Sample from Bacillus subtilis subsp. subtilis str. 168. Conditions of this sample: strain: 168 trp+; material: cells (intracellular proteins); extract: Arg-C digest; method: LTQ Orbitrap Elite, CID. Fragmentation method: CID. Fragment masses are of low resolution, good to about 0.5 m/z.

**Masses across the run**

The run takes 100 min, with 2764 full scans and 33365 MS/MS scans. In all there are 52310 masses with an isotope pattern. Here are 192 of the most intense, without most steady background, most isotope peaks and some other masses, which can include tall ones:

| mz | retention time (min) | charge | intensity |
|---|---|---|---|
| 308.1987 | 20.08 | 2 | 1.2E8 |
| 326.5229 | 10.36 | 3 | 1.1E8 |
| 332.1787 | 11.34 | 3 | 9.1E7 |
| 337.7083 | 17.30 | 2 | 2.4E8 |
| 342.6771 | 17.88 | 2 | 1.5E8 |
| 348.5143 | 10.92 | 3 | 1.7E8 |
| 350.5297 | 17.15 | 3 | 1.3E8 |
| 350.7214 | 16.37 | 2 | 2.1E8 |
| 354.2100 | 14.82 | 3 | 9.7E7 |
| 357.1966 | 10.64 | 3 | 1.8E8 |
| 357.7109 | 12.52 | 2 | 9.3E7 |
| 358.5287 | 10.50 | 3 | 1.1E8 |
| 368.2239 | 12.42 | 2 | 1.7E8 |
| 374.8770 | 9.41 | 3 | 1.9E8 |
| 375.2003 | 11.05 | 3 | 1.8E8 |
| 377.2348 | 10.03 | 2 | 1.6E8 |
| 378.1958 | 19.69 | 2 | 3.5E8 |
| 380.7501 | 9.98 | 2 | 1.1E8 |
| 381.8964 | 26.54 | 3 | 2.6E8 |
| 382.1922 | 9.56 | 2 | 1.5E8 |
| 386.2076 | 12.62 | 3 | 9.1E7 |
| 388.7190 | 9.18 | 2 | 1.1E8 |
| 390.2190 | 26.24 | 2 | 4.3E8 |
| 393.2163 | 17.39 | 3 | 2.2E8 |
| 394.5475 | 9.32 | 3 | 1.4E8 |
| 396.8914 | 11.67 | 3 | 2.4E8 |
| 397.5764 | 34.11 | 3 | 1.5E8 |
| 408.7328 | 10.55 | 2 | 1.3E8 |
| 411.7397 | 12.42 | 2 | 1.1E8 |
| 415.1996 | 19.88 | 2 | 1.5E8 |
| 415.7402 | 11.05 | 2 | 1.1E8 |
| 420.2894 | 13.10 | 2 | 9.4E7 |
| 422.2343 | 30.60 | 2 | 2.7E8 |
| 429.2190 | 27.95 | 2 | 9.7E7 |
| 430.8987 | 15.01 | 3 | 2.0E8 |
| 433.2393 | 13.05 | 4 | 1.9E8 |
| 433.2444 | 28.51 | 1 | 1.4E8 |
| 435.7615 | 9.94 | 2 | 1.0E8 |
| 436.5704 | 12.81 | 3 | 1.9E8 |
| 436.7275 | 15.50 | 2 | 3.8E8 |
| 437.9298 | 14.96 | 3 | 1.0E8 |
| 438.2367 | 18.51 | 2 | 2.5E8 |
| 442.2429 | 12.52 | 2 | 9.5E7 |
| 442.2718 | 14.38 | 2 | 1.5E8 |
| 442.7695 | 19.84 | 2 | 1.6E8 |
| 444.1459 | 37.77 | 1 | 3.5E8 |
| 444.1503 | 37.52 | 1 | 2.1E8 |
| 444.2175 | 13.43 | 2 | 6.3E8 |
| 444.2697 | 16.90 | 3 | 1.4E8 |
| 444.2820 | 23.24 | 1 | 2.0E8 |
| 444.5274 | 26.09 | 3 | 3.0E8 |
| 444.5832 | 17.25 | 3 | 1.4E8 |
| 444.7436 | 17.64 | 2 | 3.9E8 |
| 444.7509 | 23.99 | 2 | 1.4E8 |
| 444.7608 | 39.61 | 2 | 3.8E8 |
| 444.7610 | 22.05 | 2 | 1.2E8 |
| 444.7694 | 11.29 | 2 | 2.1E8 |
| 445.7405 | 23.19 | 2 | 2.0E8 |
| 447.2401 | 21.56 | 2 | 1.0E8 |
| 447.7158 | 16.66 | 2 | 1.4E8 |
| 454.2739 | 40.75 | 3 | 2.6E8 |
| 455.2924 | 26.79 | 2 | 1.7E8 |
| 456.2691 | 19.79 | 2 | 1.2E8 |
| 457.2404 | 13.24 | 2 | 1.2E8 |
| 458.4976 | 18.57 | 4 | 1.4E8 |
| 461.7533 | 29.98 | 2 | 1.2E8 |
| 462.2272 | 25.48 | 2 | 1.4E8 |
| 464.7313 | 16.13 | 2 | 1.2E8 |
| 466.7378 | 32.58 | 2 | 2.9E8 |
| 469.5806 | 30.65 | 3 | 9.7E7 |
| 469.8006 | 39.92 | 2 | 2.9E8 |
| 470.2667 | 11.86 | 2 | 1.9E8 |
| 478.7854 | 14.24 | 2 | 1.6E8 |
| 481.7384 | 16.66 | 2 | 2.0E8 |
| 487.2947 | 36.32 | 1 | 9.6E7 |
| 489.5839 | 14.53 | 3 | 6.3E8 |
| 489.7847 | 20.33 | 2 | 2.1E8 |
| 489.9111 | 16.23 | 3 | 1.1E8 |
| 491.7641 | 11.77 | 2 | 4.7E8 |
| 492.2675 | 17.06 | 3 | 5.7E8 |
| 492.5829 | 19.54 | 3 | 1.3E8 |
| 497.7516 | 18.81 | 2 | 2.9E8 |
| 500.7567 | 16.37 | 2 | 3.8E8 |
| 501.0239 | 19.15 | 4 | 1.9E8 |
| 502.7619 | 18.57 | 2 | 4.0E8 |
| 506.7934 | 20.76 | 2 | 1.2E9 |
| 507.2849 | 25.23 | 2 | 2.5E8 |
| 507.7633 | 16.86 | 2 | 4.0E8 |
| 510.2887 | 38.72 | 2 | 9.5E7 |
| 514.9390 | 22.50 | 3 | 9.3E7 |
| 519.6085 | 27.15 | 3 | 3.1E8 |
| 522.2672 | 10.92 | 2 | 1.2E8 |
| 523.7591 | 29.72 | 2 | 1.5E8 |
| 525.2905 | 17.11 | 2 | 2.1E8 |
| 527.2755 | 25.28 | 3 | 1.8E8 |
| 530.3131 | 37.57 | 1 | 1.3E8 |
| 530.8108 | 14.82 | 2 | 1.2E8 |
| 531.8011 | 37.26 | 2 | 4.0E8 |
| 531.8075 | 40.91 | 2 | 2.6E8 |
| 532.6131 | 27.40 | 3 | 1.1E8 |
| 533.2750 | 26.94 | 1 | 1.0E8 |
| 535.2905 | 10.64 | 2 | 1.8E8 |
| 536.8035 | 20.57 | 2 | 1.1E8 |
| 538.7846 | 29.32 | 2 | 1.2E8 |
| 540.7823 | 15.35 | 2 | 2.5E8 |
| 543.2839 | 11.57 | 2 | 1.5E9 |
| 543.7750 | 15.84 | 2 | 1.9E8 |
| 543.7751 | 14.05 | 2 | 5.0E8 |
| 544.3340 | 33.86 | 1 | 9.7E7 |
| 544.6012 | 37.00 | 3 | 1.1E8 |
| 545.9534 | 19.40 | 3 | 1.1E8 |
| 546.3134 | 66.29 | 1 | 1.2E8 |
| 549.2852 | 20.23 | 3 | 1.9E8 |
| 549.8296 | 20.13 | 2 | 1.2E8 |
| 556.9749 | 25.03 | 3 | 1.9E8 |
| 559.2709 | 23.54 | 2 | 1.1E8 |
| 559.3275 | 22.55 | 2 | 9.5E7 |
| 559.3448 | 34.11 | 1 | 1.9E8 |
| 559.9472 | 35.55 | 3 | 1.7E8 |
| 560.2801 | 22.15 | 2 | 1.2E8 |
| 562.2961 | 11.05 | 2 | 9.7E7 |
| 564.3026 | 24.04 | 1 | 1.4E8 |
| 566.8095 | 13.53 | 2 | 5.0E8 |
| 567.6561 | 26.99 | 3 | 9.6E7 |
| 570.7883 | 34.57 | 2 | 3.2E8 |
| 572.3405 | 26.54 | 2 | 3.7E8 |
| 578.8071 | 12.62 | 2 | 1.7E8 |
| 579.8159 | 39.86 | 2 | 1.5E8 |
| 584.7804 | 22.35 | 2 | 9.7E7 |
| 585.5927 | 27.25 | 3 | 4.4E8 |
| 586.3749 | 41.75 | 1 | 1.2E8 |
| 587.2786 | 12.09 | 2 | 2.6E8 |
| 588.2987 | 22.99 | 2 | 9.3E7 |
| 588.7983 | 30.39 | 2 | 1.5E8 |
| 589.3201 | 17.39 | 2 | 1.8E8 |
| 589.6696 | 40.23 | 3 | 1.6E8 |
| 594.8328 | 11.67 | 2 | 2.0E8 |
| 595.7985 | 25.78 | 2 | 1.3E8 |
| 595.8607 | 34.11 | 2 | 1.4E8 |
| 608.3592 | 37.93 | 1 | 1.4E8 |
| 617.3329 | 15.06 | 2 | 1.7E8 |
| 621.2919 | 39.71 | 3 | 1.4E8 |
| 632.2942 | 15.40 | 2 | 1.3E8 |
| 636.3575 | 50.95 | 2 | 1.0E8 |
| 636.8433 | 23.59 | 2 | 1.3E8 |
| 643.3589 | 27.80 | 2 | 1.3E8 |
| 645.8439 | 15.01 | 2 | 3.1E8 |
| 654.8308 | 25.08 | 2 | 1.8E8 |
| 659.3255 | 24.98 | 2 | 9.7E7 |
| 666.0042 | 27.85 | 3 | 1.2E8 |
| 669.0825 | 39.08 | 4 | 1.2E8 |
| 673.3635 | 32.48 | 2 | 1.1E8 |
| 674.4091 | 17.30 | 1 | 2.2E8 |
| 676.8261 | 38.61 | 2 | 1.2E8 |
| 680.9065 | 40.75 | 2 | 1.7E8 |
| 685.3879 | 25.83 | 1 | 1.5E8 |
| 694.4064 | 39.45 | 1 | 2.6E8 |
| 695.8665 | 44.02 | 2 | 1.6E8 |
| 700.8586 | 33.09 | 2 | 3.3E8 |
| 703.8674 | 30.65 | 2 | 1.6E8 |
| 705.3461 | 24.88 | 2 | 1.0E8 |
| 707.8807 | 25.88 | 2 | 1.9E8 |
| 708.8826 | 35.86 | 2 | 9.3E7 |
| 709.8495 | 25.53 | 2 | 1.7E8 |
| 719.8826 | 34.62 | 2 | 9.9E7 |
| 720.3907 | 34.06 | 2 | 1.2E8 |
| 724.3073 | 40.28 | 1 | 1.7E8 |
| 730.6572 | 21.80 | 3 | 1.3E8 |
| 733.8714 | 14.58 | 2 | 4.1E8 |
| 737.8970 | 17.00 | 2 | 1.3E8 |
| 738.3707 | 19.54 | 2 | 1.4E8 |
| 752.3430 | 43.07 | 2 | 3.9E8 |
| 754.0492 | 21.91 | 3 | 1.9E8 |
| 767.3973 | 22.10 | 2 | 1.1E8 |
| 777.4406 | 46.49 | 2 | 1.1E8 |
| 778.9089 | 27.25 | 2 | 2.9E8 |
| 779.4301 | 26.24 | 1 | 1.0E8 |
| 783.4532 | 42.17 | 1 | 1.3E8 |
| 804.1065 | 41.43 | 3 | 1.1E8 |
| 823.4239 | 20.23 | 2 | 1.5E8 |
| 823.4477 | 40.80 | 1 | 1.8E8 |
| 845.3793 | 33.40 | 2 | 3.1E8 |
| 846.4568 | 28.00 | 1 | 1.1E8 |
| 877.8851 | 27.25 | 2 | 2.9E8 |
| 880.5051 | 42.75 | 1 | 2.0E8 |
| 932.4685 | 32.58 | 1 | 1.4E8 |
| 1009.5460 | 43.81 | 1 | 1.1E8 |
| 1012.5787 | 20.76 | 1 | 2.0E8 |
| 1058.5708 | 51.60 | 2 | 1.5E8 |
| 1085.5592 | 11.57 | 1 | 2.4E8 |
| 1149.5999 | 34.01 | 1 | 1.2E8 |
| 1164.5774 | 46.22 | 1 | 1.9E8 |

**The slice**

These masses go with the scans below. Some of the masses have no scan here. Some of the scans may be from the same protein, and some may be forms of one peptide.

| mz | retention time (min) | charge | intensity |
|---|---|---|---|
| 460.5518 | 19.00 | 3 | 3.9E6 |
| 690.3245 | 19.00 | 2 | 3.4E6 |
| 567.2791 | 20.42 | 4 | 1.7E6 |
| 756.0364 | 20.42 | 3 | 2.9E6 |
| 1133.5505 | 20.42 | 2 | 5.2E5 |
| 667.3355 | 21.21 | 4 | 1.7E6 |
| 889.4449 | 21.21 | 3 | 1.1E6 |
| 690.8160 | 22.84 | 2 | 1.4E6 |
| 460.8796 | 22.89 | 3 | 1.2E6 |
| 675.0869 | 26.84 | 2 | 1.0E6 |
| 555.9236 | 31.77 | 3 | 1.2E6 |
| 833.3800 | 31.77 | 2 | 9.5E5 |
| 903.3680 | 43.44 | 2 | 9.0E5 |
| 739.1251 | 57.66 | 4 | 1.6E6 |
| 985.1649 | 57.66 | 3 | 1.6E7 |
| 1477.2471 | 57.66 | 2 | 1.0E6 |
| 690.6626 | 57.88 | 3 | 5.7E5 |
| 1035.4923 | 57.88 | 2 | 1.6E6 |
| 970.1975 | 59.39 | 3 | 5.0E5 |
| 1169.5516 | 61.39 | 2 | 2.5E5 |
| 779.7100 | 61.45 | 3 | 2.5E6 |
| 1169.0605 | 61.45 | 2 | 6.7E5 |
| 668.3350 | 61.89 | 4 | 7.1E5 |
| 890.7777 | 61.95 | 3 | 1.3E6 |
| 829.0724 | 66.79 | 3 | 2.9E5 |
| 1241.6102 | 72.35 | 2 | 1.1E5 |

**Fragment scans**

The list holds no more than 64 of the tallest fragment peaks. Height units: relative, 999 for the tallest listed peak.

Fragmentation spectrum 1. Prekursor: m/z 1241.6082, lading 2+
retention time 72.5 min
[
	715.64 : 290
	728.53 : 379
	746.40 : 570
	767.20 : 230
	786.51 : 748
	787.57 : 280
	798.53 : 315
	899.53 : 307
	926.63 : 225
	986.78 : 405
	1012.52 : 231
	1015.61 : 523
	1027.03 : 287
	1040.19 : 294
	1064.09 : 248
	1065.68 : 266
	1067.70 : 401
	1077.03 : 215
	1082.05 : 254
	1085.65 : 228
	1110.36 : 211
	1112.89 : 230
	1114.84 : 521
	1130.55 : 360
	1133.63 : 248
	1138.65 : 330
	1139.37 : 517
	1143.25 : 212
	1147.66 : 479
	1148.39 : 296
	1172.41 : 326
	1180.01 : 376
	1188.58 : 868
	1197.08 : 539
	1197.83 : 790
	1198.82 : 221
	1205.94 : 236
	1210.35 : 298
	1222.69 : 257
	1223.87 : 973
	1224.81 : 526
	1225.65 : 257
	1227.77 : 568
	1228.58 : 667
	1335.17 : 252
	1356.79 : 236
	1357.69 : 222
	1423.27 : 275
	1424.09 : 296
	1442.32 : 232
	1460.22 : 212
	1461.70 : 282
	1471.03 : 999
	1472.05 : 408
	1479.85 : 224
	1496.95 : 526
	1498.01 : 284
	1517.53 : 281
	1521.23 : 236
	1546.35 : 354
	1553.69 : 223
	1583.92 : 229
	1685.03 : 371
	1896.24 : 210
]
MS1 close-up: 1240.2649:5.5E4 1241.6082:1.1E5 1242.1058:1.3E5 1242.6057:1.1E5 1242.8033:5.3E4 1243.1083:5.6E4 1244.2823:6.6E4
Fragment matches:
y6	715.64
y7	786.51
y9	986.78
y10	1114.84
y11	1227.77
y12	1356.79
y13	1471.03
y15	1685.03
b6	798.53
b7	899.53
b8	1012.52
b12	1496.95
b16	1896.24
b12-NH3	1479.85
b13 or y14	1583.92
y7 isotope	787.57
y12 isotope	1357.69
y13 isotope	1472.05
b12 isotope	1498.01
Leading candidate: FFDDLC[Carbamidomethyl]TINEIQSLAQRLEVA
Confidence in the match: 0.99
Alternatives: n/a
From: Uncharacterized protein YerC (yerC, Q7BVT7)

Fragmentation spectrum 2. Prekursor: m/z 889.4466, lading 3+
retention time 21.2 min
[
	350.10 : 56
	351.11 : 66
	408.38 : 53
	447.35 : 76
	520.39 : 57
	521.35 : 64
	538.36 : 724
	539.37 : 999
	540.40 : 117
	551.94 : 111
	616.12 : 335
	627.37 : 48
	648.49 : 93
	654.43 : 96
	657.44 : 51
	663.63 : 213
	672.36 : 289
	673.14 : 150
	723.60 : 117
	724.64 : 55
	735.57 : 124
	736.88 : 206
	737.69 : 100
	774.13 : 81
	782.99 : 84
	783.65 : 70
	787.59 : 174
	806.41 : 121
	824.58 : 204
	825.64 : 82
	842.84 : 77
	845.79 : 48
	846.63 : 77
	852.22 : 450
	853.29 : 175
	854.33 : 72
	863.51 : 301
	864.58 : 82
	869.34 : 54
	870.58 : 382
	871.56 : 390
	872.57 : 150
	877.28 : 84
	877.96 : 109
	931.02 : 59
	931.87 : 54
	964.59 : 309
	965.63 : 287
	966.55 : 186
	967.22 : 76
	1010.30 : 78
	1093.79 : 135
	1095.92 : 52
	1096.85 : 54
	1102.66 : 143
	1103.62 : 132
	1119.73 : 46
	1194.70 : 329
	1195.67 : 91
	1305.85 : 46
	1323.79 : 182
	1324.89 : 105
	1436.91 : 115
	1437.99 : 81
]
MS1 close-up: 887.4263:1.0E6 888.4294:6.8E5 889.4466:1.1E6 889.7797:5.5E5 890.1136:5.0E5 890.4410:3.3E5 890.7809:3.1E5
Fragment matches:
y6	648.49
y7	735.57
y9	863.51
y10	964.59
y11	1093.79
y12	1194.70
y13	1323.79
y14	1436.91
y15 2+	782.99
b9	1102.66
b9 2+	551.94
b10 2+	616.12
b11 2+	672.36
b12 2+	736.88
b13 2+	787.59
b14 2+	852.22
b16 2+	931.02
b18 2+	1010.30
y9-NH3	846.63
y13-H2O	1305.85
y15-H2O 2+	774.13
y9 isotope	864.58
y12 isotope	1195.67
y13 isotope	1324.89
y14 isotope	1437.99
Leading candidate: MLREGNTYHKIETETGASTATISR
Confidence in the match: 0.99
Alternatives: n/a
From: Uncharacterized protein YerC (yerC, Q7BVT7)

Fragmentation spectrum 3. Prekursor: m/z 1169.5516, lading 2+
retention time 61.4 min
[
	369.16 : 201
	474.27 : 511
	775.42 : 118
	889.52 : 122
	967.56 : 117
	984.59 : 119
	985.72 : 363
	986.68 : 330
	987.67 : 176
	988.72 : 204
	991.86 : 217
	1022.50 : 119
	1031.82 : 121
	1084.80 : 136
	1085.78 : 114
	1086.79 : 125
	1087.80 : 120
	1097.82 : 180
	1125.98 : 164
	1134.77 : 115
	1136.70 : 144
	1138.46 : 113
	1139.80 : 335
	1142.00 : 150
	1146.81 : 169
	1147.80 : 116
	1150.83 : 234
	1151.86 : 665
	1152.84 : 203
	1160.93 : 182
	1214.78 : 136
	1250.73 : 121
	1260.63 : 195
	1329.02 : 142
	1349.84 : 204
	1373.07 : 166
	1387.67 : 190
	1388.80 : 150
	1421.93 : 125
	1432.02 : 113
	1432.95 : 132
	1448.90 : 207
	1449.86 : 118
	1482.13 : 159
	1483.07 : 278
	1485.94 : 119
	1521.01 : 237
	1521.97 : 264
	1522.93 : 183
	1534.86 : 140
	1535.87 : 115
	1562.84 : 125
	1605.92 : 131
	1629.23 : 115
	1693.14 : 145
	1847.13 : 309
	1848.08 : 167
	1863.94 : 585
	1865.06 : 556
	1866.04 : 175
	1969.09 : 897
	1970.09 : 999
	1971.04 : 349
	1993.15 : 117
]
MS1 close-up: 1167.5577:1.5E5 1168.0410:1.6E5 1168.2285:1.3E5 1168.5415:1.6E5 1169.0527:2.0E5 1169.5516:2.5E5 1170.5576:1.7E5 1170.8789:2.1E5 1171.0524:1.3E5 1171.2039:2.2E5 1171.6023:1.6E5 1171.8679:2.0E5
Fragment matches:
y4	474.27
y6	775.42
y7	889.52
y8	988.72
y11	1387.67
y12	1534.86
y13	1605.92
y14	1693.14
y16	1969.09
b3	369.16
b9	1136.70
b10	1250.73
b11	1349.84
b12	1448.90
b13	1562.84
b15	1863.94
b16	1993.15
y11 isotope	1388.80
b12 isotope	1449.86
y12 isotope	1535.87
b15 isotope	1865.06
y16 isotope	1970.09
Leading candidate: RPDYISAFWNVVNWDEVAR isolated at M+1
Confidence in the match: 0.90
Alternatives: n/a
From: Superoxide dismutase [Mn] (sodA, P54375)

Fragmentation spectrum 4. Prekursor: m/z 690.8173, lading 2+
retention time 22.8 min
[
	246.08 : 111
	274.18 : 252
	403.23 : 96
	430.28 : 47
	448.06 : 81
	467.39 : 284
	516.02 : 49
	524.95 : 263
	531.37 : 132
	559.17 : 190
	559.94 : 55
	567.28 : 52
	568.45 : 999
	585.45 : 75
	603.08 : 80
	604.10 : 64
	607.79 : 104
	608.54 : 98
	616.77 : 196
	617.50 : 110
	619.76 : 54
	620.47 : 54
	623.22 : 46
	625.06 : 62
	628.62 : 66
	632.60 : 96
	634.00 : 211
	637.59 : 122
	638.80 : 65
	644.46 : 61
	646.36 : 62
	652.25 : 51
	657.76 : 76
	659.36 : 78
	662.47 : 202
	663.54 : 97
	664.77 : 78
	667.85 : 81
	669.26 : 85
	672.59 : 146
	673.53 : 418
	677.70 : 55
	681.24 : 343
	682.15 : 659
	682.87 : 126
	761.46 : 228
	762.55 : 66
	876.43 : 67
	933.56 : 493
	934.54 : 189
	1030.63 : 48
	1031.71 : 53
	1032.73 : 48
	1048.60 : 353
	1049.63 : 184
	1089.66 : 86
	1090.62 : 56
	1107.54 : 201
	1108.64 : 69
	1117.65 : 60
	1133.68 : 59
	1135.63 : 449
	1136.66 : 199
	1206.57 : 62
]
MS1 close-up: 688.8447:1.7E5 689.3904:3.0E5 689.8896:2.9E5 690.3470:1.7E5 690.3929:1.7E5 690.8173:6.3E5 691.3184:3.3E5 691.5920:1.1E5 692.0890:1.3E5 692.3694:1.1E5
Fragment matches:
y2	274.18
y3	403.23
y4	531.37
y5	662.47
y6	761.46
y7	876.43
y8	933.56
y8 2+	467.39
y9	1048.60
y9 2+	524.95
y10	1135.63
y10 2+	568.45
y11 2+	634.00
b2	246.08
b10	1107.54
b11	1206.57
y5-H2O	644.46
y9-H2O	1030.63
y10-H2O	1117.65
b4-H2O	430.28
precursor-H2O 2+	682.15
y5 isotope	663.54
y6 isotope	762.55
y8 isotope	934.54
y9 isotope	1049.63
b10 isotope	1108.64
y10 isotope	1136.66
Leading candidate: NMSN[Deamidated]GDVMKEVR
Confidence in the match: 0.99
Alternatives: n/a
From: Peptidyl-prolyl cis-trans isomerase B (ppiB, P35137)

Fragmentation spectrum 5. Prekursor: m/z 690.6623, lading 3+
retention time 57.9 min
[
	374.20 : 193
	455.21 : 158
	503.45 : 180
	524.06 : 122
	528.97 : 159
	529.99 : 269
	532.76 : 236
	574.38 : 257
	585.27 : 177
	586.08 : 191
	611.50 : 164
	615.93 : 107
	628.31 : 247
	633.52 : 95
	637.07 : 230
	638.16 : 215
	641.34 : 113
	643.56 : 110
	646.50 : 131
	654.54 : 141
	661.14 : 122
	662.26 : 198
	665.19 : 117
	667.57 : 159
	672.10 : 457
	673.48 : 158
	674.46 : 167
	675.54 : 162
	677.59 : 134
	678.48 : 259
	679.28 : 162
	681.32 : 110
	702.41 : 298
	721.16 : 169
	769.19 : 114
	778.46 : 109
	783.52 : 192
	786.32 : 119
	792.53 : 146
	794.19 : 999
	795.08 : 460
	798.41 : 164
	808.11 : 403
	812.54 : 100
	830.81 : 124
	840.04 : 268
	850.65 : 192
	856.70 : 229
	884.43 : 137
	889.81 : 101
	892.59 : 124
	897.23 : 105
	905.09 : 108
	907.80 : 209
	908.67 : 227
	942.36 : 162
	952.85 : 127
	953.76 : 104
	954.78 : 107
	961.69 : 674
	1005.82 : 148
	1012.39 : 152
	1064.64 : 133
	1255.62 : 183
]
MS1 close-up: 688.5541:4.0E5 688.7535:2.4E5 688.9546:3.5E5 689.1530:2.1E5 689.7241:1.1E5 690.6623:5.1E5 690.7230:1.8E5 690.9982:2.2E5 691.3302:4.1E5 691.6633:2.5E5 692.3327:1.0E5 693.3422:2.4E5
Compared with scan 1, the neutral mass is about 412.24 Da lighter. Shared peaks include scan 1's b6 and b8. Shifted by that mass: that scan's y7 to 374.20 (y3 here), y9 to 574.38 (y5 here), y10 to 702.41 (y6 here).
Fragment matches:
y3	374.20
y5	574.38
y6	702.41
y9 2+	529.99
y11 2+	637.07
y16 2+	961.69
b6	798.41
b8	1012.39
b10	1255.62
b13 2+	792.53
b15 2+	884.43
b13-H2O 2+	783.52
b14-H2O 2+	840.04
Leading candidate: FFDDLC[Carbamidomethyl]TINEIQSLAQR
Confidence in the match: 0.99
Alternatives: n/a
From: Uncharacterized protein YerC (yerC, Q7BVT7)

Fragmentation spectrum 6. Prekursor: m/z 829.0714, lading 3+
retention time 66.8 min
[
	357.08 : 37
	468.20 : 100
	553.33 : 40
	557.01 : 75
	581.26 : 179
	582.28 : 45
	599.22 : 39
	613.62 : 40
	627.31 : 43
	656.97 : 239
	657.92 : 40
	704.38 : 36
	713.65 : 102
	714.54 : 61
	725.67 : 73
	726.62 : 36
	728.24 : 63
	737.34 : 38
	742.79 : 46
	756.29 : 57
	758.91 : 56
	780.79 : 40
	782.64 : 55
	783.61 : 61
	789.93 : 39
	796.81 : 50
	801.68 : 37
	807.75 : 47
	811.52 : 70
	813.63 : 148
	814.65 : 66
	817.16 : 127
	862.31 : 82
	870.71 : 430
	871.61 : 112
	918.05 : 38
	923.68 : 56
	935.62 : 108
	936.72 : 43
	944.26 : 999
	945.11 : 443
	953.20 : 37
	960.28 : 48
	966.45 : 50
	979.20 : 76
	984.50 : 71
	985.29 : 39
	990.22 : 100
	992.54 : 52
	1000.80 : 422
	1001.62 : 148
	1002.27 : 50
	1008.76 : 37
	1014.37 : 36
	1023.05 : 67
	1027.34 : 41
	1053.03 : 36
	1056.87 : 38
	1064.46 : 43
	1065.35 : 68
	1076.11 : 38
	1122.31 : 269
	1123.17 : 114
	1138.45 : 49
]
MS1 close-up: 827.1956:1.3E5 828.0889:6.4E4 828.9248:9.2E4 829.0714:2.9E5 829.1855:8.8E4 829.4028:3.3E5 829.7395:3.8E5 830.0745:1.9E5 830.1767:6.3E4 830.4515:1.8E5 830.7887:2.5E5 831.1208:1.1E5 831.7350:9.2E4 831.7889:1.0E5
Fragment matches:
y4	627.31
y5	756.29
y7	984.50
y10 2+	656.97
y11 2+	713.65
y13 2+	813.63
y14 2+	870.71
y15 2+	944.26
y16 2+	1000.80
y18 2+	1122.31
b5	599.22
b4-H2O	468.20
b5-H2O	581.26
Leading candidate: ELDQLFNSILSLKDLEEC[Carbamidomethyl]YR
Confidence in the match: 0.99
Alternatives: n/a
From: Uncharacterized protein YerC (yerC, Q7BVT7)

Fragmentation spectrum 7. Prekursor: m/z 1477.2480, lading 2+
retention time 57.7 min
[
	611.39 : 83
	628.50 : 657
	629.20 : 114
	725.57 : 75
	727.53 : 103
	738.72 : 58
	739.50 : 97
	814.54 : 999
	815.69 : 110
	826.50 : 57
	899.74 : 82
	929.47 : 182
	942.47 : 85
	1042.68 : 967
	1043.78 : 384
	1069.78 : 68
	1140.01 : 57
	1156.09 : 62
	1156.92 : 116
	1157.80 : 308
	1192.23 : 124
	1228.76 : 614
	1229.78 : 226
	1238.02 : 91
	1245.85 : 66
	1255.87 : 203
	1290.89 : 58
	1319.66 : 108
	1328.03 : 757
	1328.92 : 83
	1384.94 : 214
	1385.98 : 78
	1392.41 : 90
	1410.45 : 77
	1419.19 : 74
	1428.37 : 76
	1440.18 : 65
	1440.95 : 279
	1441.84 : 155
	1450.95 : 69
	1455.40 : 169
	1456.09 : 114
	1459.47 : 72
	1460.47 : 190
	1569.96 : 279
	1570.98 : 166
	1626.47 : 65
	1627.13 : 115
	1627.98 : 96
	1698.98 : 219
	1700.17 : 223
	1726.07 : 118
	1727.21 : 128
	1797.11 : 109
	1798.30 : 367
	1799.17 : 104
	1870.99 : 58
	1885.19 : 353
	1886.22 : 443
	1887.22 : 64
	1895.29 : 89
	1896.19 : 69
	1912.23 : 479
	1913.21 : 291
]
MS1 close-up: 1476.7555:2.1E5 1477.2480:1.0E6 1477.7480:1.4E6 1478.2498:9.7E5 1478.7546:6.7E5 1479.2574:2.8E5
Fragment matches:
y5	628.50
y6	727.53
y7	814.54
y8	929.47
y9	1042.68
y10	1157.80
y11	1228.76
y13	1440.95
y14	1569.96
y15	1698.98
y16	1798.30
y16 2+	899.74
y17	1885.19
y26 2+	1392.41
b11	1069.78
b12	1156.92
b13	1255.87
b14	1384.94
b16	1627.13
b17	1726.07
b18	1797.11
b19	1912.23
y5-NH3	611.39
b8-H2O	738.72
b8-NH3	739.50
b13-H2O	1238.02
y12 or y25 2+	1328.03
y7 isotope	815.69
y9 isotope	1043.78
y11 isotope	1229.78
b14 isotope	1385.98
y13 isotope	1441.84
y14 isotope	1570.98
b16 isotope	1627.98
y15 isotope	1700.17
b17 isotope	1727.21
y16 isotope	1799.17
y17 isotope	1886.22
b19 isotope	1913.21
Leading candidate: AVEGNTALANKSVEELVADLDSVPENIR
Confidence in the match: 0.99
Alternatives: n/a
From: Superoxide dismutase [Mn] (sodA, P54375)

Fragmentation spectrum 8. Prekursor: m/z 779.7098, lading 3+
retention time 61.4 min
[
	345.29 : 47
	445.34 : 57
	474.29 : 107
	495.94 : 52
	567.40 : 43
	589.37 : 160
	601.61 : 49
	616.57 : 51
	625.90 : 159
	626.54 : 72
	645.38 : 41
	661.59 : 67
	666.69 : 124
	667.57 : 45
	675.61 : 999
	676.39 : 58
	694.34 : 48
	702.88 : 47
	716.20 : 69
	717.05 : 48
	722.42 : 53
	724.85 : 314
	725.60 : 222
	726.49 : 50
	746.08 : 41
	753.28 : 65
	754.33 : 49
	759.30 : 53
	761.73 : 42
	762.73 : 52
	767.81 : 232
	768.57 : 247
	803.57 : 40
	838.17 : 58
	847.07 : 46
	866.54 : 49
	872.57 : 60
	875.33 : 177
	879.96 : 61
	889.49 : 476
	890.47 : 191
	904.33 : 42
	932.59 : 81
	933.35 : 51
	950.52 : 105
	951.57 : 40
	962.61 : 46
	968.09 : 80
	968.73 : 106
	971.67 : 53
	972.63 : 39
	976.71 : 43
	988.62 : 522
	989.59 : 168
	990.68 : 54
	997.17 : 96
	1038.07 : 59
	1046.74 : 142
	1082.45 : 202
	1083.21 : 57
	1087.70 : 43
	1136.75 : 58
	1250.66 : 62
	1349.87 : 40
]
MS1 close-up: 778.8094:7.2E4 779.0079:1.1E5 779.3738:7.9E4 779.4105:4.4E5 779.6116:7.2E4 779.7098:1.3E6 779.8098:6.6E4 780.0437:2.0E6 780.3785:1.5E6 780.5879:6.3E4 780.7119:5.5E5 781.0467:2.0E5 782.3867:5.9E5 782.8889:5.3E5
Fragment matches:
y3	345.29
y4	474.29
y5	589.37
y7	889.49
y7 2+	445.34
y8	988.62
y9	1087.70
y10 2+	601.61
y11 2+	694.34
y12 2+	767.81
y14 2+	847.07
b5	645.38
b8	950.52
b9	1136.75
b10	1250.66
b10 2+	625.90
b11	1349.87
b11 2+	675.61
b12 2+	724.85
b14 2+	875.33
b16 2+	997.17
b17 2+	1046.74
b11-H2O 2+	666.69
b15 2+ or b8-H2O	932.59
y7 isotope	890.47
b8 isotope	951.57
y8 isotope	989.59
Leading candidate: RPDYISAFWNVVNWDEVAR
Confidence in the match: 0.99
Alternatives: n/a
From: Superoxide dismutase [Mn] (sodA, P54375)

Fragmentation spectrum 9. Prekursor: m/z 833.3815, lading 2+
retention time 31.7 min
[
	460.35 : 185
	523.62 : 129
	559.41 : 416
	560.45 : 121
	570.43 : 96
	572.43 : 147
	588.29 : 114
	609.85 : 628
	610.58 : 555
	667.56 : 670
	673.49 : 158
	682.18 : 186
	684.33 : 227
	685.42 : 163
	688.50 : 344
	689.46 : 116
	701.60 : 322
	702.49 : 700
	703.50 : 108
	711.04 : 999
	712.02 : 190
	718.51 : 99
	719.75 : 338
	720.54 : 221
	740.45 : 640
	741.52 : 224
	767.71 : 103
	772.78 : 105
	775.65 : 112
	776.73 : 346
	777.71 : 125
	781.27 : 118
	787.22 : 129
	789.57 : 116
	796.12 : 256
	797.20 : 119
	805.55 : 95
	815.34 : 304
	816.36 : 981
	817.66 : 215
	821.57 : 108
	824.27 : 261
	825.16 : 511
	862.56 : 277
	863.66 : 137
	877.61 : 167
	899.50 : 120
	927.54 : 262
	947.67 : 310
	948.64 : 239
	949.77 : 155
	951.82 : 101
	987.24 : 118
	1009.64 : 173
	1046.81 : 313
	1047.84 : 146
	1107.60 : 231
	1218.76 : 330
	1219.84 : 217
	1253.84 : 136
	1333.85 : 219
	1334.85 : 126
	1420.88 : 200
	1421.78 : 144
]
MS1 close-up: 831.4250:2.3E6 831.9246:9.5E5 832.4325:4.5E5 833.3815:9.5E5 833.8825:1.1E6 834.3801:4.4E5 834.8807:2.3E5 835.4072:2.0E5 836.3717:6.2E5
Compared with scan 4, this peptide measures about 285.13 Da heavier. Shared peaks include scan 4's b10. Moved by the same mass: that scan's y2 to 559.41 (y5 here), y3 to 688.50 (y6 here), y5 to 947.67 (y8 here), y6 to 1046.81 (y9 here), y8 to 1218.76 (y11 here).
Fragment matches:
y4	460.35
y5	559.41
y6	688.50
y8	947.67
y9	1046.81
y11	1218.76
y11 2+	609.85
y12	1333.85
y12 2+	667.56
y13	1420.88
y13 2+	711.04
y14 2+	776.73
b10	1107.60
b14 2+	796.12
y5 isotope	560.45
y6 isotope	689.46
y8 isotope	948.64
y9 isotope	1047.84
y11 isotope	1219.84
y12 isotope	1334.85
y13 isotope	1421.78
Leading candidate: NMSN[Deamidated]GDVMKEVRVEG
Confidence in the match: 0.98
Alternatives: n/a
From: Peptidyl-prolyl cis-trans isomerase B (ppiB, P35137)

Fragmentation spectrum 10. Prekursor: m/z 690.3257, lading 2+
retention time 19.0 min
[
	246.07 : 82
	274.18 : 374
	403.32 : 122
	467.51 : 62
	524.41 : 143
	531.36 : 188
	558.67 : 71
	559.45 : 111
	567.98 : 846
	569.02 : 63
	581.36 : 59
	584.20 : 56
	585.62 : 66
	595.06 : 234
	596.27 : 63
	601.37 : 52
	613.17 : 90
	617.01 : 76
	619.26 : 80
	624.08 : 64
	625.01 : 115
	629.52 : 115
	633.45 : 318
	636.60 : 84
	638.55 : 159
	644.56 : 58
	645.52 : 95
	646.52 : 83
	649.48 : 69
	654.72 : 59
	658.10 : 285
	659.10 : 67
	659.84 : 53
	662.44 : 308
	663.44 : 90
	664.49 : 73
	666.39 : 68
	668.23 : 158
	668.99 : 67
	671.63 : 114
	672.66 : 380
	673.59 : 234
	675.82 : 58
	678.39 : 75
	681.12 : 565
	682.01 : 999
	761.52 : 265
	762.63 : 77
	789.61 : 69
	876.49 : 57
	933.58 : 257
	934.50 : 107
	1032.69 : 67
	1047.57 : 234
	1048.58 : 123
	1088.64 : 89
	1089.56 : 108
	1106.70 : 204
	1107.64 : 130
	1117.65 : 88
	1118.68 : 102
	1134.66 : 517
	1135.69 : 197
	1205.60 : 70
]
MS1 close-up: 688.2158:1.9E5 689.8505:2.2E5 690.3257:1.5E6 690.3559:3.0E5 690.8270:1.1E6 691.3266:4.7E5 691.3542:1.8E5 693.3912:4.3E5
Compared with scan 4, the neutral mass is about 0.98 Da lighter. The peaks in common include that scan's y3, y4, y5, y6, y7, y8, y8 2+ and y10 2+.
Fragment matches:
y2	274.18
y3	403.32
y4	531.36
y5	662.44
y6	761.52
y7	876.49
y8	933.58
y8 2+	467.51
y9	1047.57
y9 2+	524.41
y10	1134.66
y10 2+	567.98
y11 2+	633.45
b2	246.07
b6	619.26
b11	1205.60
y5-H2O	644.56
y5-NH3	645.52
y10-NH3	1117.65
b6-H2O	601.37
b10-NH3	1089.56
precursor-H2O 2+	681.12
y5 isotope	663.44
y6 isotope	762.63
y8 isotope	934.50
y9 isotope	1048.58
y10 isotope	1135.69
Leading candidate: NMSNGDVMKEVR
Confidence in the match: 0.99
Alternatives: n/a
From: Peptidyl-prolyl cis-trans isomerase B (ppiB, P35137)

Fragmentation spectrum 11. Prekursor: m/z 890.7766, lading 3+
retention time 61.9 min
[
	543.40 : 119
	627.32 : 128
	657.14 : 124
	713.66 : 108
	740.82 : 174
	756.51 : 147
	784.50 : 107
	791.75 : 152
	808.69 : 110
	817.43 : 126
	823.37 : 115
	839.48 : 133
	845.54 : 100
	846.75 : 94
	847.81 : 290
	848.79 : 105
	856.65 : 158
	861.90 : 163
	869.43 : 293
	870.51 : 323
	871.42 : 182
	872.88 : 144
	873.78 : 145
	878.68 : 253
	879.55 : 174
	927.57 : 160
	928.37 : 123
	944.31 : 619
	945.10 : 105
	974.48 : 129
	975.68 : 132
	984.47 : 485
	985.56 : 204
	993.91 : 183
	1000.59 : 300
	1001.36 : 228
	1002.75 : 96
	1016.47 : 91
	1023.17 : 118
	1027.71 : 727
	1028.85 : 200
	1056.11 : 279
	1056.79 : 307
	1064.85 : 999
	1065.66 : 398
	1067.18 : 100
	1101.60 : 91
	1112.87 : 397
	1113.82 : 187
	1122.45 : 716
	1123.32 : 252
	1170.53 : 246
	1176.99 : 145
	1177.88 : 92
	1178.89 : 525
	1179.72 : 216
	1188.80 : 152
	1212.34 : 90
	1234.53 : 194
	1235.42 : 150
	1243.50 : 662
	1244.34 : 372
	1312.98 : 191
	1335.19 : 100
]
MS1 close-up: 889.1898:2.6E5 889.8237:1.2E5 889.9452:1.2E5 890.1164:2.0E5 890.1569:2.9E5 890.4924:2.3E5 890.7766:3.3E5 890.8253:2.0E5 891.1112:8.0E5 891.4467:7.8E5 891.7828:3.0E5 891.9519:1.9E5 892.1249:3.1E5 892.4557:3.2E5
Against scan 6, the neutral mass is about 185.12 Da heavier. The peaks in common include that scan's y5, y7, y10 2+, y11 2+, y14 2+, y15 2+, y16 2+ and y18 2+. Shifted by that mass: scan 6's b5 to 784.50 (b7 here).
Fragment matches:
y4	627.32
y5	756.51
y6	869.43
y7	984.47
y8	1112.87
y10	1312.98
y10 2+	657.14
y11 2+	713.66
y14 2+	870.51
y15 2+	944.31
y16 2+	1000.59
y17 2+	1064.85
y18 2+	1122.45
y19 2+	1178.89
y20 2+	1243.50
b5	543.40
b7	784.50
b9-H2O	1027.71
y7 isotope	985.56
b9-H2O isotope	1028.85
y8 isotope	1113.82
Leading candidate: GKELDQLFNSILSLKDLEEC[Carbamidomethyl]YR
Confidence in the match: 0.99
Alternatives: n/a
From: Uncharacterized protein YerC (yerC, Q7BVT7)

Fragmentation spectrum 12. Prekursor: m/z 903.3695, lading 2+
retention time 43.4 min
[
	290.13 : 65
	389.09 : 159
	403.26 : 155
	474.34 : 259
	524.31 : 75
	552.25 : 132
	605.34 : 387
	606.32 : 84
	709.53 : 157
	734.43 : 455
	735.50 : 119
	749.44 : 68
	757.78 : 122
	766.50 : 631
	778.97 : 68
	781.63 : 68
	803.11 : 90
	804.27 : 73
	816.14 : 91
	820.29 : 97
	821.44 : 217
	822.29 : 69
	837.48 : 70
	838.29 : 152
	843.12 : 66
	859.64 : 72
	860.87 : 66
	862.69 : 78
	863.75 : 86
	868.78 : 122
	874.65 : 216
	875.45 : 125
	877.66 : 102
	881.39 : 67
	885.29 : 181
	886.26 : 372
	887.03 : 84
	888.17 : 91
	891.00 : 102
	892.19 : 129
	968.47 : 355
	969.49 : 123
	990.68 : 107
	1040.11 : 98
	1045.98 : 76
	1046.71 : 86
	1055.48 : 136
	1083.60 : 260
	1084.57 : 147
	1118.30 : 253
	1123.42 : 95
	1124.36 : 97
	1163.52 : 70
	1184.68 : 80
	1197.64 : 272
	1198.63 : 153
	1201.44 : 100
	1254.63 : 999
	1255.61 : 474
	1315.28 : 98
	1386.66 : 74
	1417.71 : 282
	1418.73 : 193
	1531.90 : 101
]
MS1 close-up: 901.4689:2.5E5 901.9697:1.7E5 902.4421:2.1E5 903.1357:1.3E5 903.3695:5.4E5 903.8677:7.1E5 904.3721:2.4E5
Fragment matches:
y2	290.13
y3	403.26
y4	474.34
y5	605.34
y6	734.43
y8	968.47
y9	1083.60
y10	1197.64
y11	1254.63
y12	1417.71
y12 2+	709.53
b3	389.09
b4	552.25
b7	838.29
b10	1201.44
b7-H2O	820.29
b9-NH3	1055.48
b12-NH3	1386.66
a4	524.31
a8	881.39
y5 isotope	606.32
y6 isotope	735.50
y8 isotope	969.49
y9 isotope	1084.57
y10 isotope	1198.63
y11 isotope	1255.61
y12 isotope	1418.73
Leading candidate: C[Carbamidomethyl]LN[Deamidated]YGNDAYEMALDR
Confidence in the match: 0.90
Alternatives: n/a
From: Uncharacterized protein YerC (yerC, Q7BVT7)

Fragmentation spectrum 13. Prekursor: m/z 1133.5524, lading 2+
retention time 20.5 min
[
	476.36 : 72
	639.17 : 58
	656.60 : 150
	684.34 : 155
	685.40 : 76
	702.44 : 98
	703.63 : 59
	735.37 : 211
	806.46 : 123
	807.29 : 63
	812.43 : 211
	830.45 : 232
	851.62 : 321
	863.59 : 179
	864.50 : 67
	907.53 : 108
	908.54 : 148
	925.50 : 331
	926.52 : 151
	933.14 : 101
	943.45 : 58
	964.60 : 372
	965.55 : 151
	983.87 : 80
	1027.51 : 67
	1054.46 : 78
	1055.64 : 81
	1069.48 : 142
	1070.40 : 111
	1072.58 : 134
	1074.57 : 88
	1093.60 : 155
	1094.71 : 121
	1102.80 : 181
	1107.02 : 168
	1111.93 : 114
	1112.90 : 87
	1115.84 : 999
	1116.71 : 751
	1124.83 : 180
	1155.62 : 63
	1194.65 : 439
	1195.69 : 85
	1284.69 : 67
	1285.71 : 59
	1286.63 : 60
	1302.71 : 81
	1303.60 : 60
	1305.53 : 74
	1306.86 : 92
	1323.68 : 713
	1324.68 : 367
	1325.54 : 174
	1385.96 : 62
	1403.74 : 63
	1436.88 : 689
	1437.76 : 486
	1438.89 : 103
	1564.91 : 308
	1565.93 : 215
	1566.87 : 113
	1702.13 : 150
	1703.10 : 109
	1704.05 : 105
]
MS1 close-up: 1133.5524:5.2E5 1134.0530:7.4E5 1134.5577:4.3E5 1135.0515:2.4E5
Relative to scan 2, this peptide measures about 400.23 Da lighter. Shared peaks include scan 2's y7, y9, y10, y11, y12, y13 and y14. Shifted by that mass: scan 2's b9 to 702.44 (b6 here).
Fragment matches:
y4	476.36
y7	735.37
y8	806.46
y9	863.59
y10	964.60
y11	1093.60
y12	1194.65
y13	1323.68
y14	1436.88
y15	1564.91
y16 2+	851.62
y17 2+	933.14
b6	702.44
b7	830.45
b8	943.45
b9	1072.58
b11	1302.71
b12	1403.74
b6-H2O	684.34
b7-H2O	812.43
b8-H2O	925.50
b9-H2O	1054.46
b9-NH3	1055.64
b10-H2O	1155.62
b11-H2O	1284.69
precursor-H2O 2+	1124.83
y8 isotope	807.29
y9 isotope	864.50
y10 isotope	965.55
y11 isotope	1094.71
y12 isotope	1195.69
b11 isotope	1303.60
y13 isotope	1324.68
y14 isotope	1437.76
y15 isotope	1565.93
Leading candidate: EGNTYHKIETETGASTATISR
Confidence in the match: 0.99
Alternatives: n/a
From: Uncharacterized protein YerC (yerC, Q7BVT7)

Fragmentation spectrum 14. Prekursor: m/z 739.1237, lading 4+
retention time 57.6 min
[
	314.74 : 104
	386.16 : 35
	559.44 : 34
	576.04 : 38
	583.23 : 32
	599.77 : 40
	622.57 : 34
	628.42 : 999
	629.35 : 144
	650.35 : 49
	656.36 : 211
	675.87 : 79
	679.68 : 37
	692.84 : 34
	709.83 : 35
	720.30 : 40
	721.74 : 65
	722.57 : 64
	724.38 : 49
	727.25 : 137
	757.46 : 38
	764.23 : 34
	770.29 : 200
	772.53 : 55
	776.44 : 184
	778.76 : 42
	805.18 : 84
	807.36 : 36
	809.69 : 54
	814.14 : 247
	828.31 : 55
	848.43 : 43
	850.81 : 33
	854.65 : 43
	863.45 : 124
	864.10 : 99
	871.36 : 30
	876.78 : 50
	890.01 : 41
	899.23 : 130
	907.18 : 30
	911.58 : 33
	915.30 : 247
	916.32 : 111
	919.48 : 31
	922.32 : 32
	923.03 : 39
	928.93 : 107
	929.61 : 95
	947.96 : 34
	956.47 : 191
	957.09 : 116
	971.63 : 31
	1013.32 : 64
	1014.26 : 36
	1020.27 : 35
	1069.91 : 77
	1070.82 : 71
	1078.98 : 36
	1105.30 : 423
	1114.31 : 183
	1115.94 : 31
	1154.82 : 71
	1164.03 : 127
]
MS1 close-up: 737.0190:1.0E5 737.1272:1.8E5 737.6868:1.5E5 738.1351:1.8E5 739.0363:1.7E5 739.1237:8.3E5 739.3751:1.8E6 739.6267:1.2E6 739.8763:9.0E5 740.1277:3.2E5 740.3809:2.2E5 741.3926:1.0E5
The same neutral mass as scan 7, at another charge and at about the same time. Shared peaks include that scan's y5, y6 and y8.
Fragment matches:
y5	628.42
y5 2+	314.74
y6	727.25
y8	929.61
y26 3+	928.93
b15 2+	757.46
b16 2+	814.14
b17 2+	863.45
b18 2+	899.23
b19 2+	956.47
b20 2+	1013.32
b22 2+	1114.31
b23 2+	1164.03
y8-H2O	911.58
y14-H2O 2+	776.44
b16-H2O 2+	805.18
b22-H2O 2+	1105.30
y5 isotope	629.35
Leading candidate: AVEGNTALANKSVEELVADLDSVPENIR
Confidence in the match: 0.90
Alternatives: n/a
From: Superoxide dismutase [Mn] (sodA, P54375)

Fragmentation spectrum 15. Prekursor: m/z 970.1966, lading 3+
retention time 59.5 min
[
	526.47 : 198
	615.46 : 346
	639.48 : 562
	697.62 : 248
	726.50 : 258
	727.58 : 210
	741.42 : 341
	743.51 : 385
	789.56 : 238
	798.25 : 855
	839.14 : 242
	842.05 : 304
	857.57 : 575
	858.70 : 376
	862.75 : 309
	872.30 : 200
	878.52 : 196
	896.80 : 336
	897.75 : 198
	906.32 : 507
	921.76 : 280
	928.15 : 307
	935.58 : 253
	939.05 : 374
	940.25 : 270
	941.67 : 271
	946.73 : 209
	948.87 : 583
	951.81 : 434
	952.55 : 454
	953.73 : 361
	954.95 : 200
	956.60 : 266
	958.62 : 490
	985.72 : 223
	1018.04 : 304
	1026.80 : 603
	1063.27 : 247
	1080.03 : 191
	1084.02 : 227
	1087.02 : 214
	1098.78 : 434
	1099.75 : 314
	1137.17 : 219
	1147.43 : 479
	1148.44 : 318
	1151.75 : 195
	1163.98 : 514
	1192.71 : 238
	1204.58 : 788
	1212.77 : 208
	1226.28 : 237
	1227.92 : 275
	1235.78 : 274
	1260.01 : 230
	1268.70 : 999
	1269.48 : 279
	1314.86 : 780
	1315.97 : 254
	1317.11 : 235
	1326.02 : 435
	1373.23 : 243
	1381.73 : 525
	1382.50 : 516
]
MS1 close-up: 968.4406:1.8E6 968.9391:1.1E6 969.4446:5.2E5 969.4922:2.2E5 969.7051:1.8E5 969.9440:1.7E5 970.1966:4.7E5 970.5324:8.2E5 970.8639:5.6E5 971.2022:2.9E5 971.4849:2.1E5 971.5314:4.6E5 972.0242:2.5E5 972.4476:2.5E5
Fragment matches:
y12	1235.78
b9	985.72
b10	1098.78
b26 2+	1381.73
y9 or y17 2+	906.32
b10 isotope	1099.75
Leading candidate: LNVVKLNGFIFQNVSLSENGAASVFIK
Confidence in the match: 0.15
Alternatives: FLDDFLVTM[Oxidation]PTTQ[Deamidated]RQKLLELLQ[Deamidated]IK (0.05); FLDDFLVTM[Oxidation]PTTQRQ[Deamidated]KLLELLQ[Deamidated]IK (0.05); FLDDFLVTM[Oxidation]PTTQ[Deamidated]RQ[Deamidated]KLLELLQIK (0.05)

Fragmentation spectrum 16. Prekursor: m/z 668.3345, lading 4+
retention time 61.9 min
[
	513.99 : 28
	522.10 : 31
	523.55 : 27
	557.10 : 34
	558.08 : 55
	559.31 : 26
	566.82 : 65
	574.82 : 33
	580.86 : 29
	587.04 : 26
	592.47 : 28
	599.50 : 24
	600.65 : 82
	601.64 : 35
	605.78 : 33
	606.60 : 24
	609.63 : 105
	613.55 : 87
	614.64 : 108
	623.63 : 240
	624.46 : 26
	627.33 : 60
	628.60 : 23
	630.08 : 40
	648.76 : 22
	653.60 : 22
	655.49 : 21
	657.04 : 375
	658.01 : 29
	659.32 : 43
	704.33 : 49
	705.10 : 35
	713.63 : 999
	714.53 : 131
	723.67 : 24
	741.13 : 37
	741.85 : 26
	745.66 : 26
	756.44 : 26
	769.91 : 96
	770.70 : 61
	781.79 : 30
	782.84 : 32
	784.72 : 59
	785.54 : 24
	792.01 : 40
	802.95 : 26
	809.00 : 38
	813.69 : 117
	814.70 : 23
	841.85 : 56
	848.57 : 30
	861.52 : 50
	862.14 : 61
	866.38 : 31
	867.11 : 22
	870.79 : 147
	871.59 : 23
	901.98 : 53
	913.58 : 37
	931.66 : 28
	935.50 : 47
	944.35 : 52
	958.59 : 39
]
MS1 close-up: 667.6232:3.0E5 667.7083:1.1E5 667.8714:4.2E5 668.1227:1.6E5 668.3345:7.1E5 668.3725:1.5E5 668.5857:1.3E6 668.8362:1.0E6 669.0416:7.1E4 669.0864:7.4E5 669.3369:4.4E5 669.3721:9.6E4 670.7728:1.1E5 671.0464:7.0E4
The same neutral mass as scan 11, in a different charge state and at about the same time. Recurring here: that scan's y4, y10 2+, y11 2+ and y14 2+.
Fragment matches:
y4	627.33
y9 2+	613.55
y10 2+	657.04
y11 2+	713.63
y12 2+	769.91
y13 2+	813.69
y14 2+	870.79
b11 2+	623.63
Leading candidate: GKELDQLFNSILSLKDLEEC[Carbamidomethyl]YR
Confidence in the match: 0.99
Alternatives: n/a
From: Uncharacterized protein YerC (yerC, Q7BVT7)

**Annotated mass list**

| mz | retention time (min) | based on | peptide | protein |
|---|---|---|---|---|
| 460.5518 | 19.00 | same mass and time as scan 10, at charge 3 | NMSNGDVMKEVR | ppiB |
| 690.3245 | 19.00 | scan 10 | NMSNGDVMKEVR | ppiB |
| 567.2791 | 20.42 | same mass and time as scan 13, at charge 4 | EGNTYHKIETETGASTATISR | yerC |
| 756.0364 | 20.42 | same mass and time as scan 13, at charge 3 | EGNTYHKIETETGASTATISR | yerC |
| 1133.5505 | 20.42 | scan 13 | EGNTYHKIETETGASTATISR | yerC |
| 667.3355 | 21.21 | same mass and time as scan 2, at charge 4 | MLREGNTYHKIETETGASTATISR | yerC |
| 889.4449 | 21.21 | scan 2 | MLREGNTYHKIETETGASTATISR | yerC |
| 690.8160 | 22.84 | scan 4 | NMSN[Deamidated]GDVMKEVR | ppiB |
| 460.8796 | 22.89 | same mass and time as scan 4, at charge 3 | NMSN[Deamidated]GDVMKEVR | ppiB |
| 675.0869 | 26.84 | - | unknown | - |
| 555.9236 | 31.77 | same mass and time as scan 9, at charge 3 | NMSN[Deamidated]GDVMKEVRVEG | ppiB |
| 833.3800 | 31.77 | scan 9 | NMSN[Deamidated]GDVMKEVRVEG | ppiB |
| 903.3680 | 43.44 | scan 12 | C[Carbamidomethyl]LN[Deamidated]YGNDAYEMALDR | yerC |
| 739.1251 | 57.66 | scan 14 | AVEGNTALANKSVEELVADLDSVPENIR | sodA |
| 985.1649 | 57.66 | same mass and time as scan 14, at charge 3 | AVEGNTALANKSVEELVADLDSVPENIR | sodA |
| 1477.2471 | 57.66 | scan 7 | AVEGNTALANKSVEELVADLDSVPENIR | sodA |
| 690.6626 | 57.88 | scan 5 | FFDDLC[Carbamidomethyl]TINEIQSLAQR | yerC |
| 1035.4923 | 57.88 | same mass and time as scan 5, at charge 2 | FFDDLC[Carbamidomethyl]TINEIQSLAQR | yerC |
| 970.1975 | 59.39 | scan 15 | LNVVKLNGFIFQNVSLSENGAASVFIK (only a guess) | - |
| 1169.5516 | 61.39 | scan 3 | RPDYISAFWNVVNWDEVAR isolated at M+1 | sodA |
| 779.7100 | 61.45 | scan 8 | RPDYISAFWNVVNWDEVAR | sodA |
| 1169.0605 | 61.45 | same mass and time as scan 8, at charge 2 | RPDYISAFWNVVNWDEVAR | sodA |
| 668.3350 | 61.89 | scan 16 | GKELDQLFNSILSLKDLEEC[Carbamidomethyl]YR | yerC |
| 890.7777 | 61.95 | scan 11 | GKELDQLFNSILSLKDLEEC[Carbamidomethyl]YR | yerC |
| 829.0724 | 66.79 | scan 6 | ELDQLFNSILSLKDLEEC[Carbamidomethyl]YR | yerC |
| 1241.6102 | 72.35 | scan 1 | FFDDLC[Carbamidomethyl]TINEIQSLAQRLEVA | yerC |

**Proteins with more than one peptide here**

- Scans 1, 2, 5, 6, 11, 12, 13 and 16: 7 peptides of Uncharacterized protein YerC (yerC, Q7BVT7). These scans cover residues 8-50, 52-75 and 79-93 of its 104 residues.
- Scans 3, 7, 8 and 14: 2 peptides of Superoxide dismutase [Mn] (sodA, P54375). These scans cover residues 42-69 and 178-196 of its 202 residues.
- Scans 4, 9 and 10: 2 peptides of Peptidyl-prolyl cis-trans isomerase B (ppiB, P35137). These scans cover residues 129-143 of its 143 residues.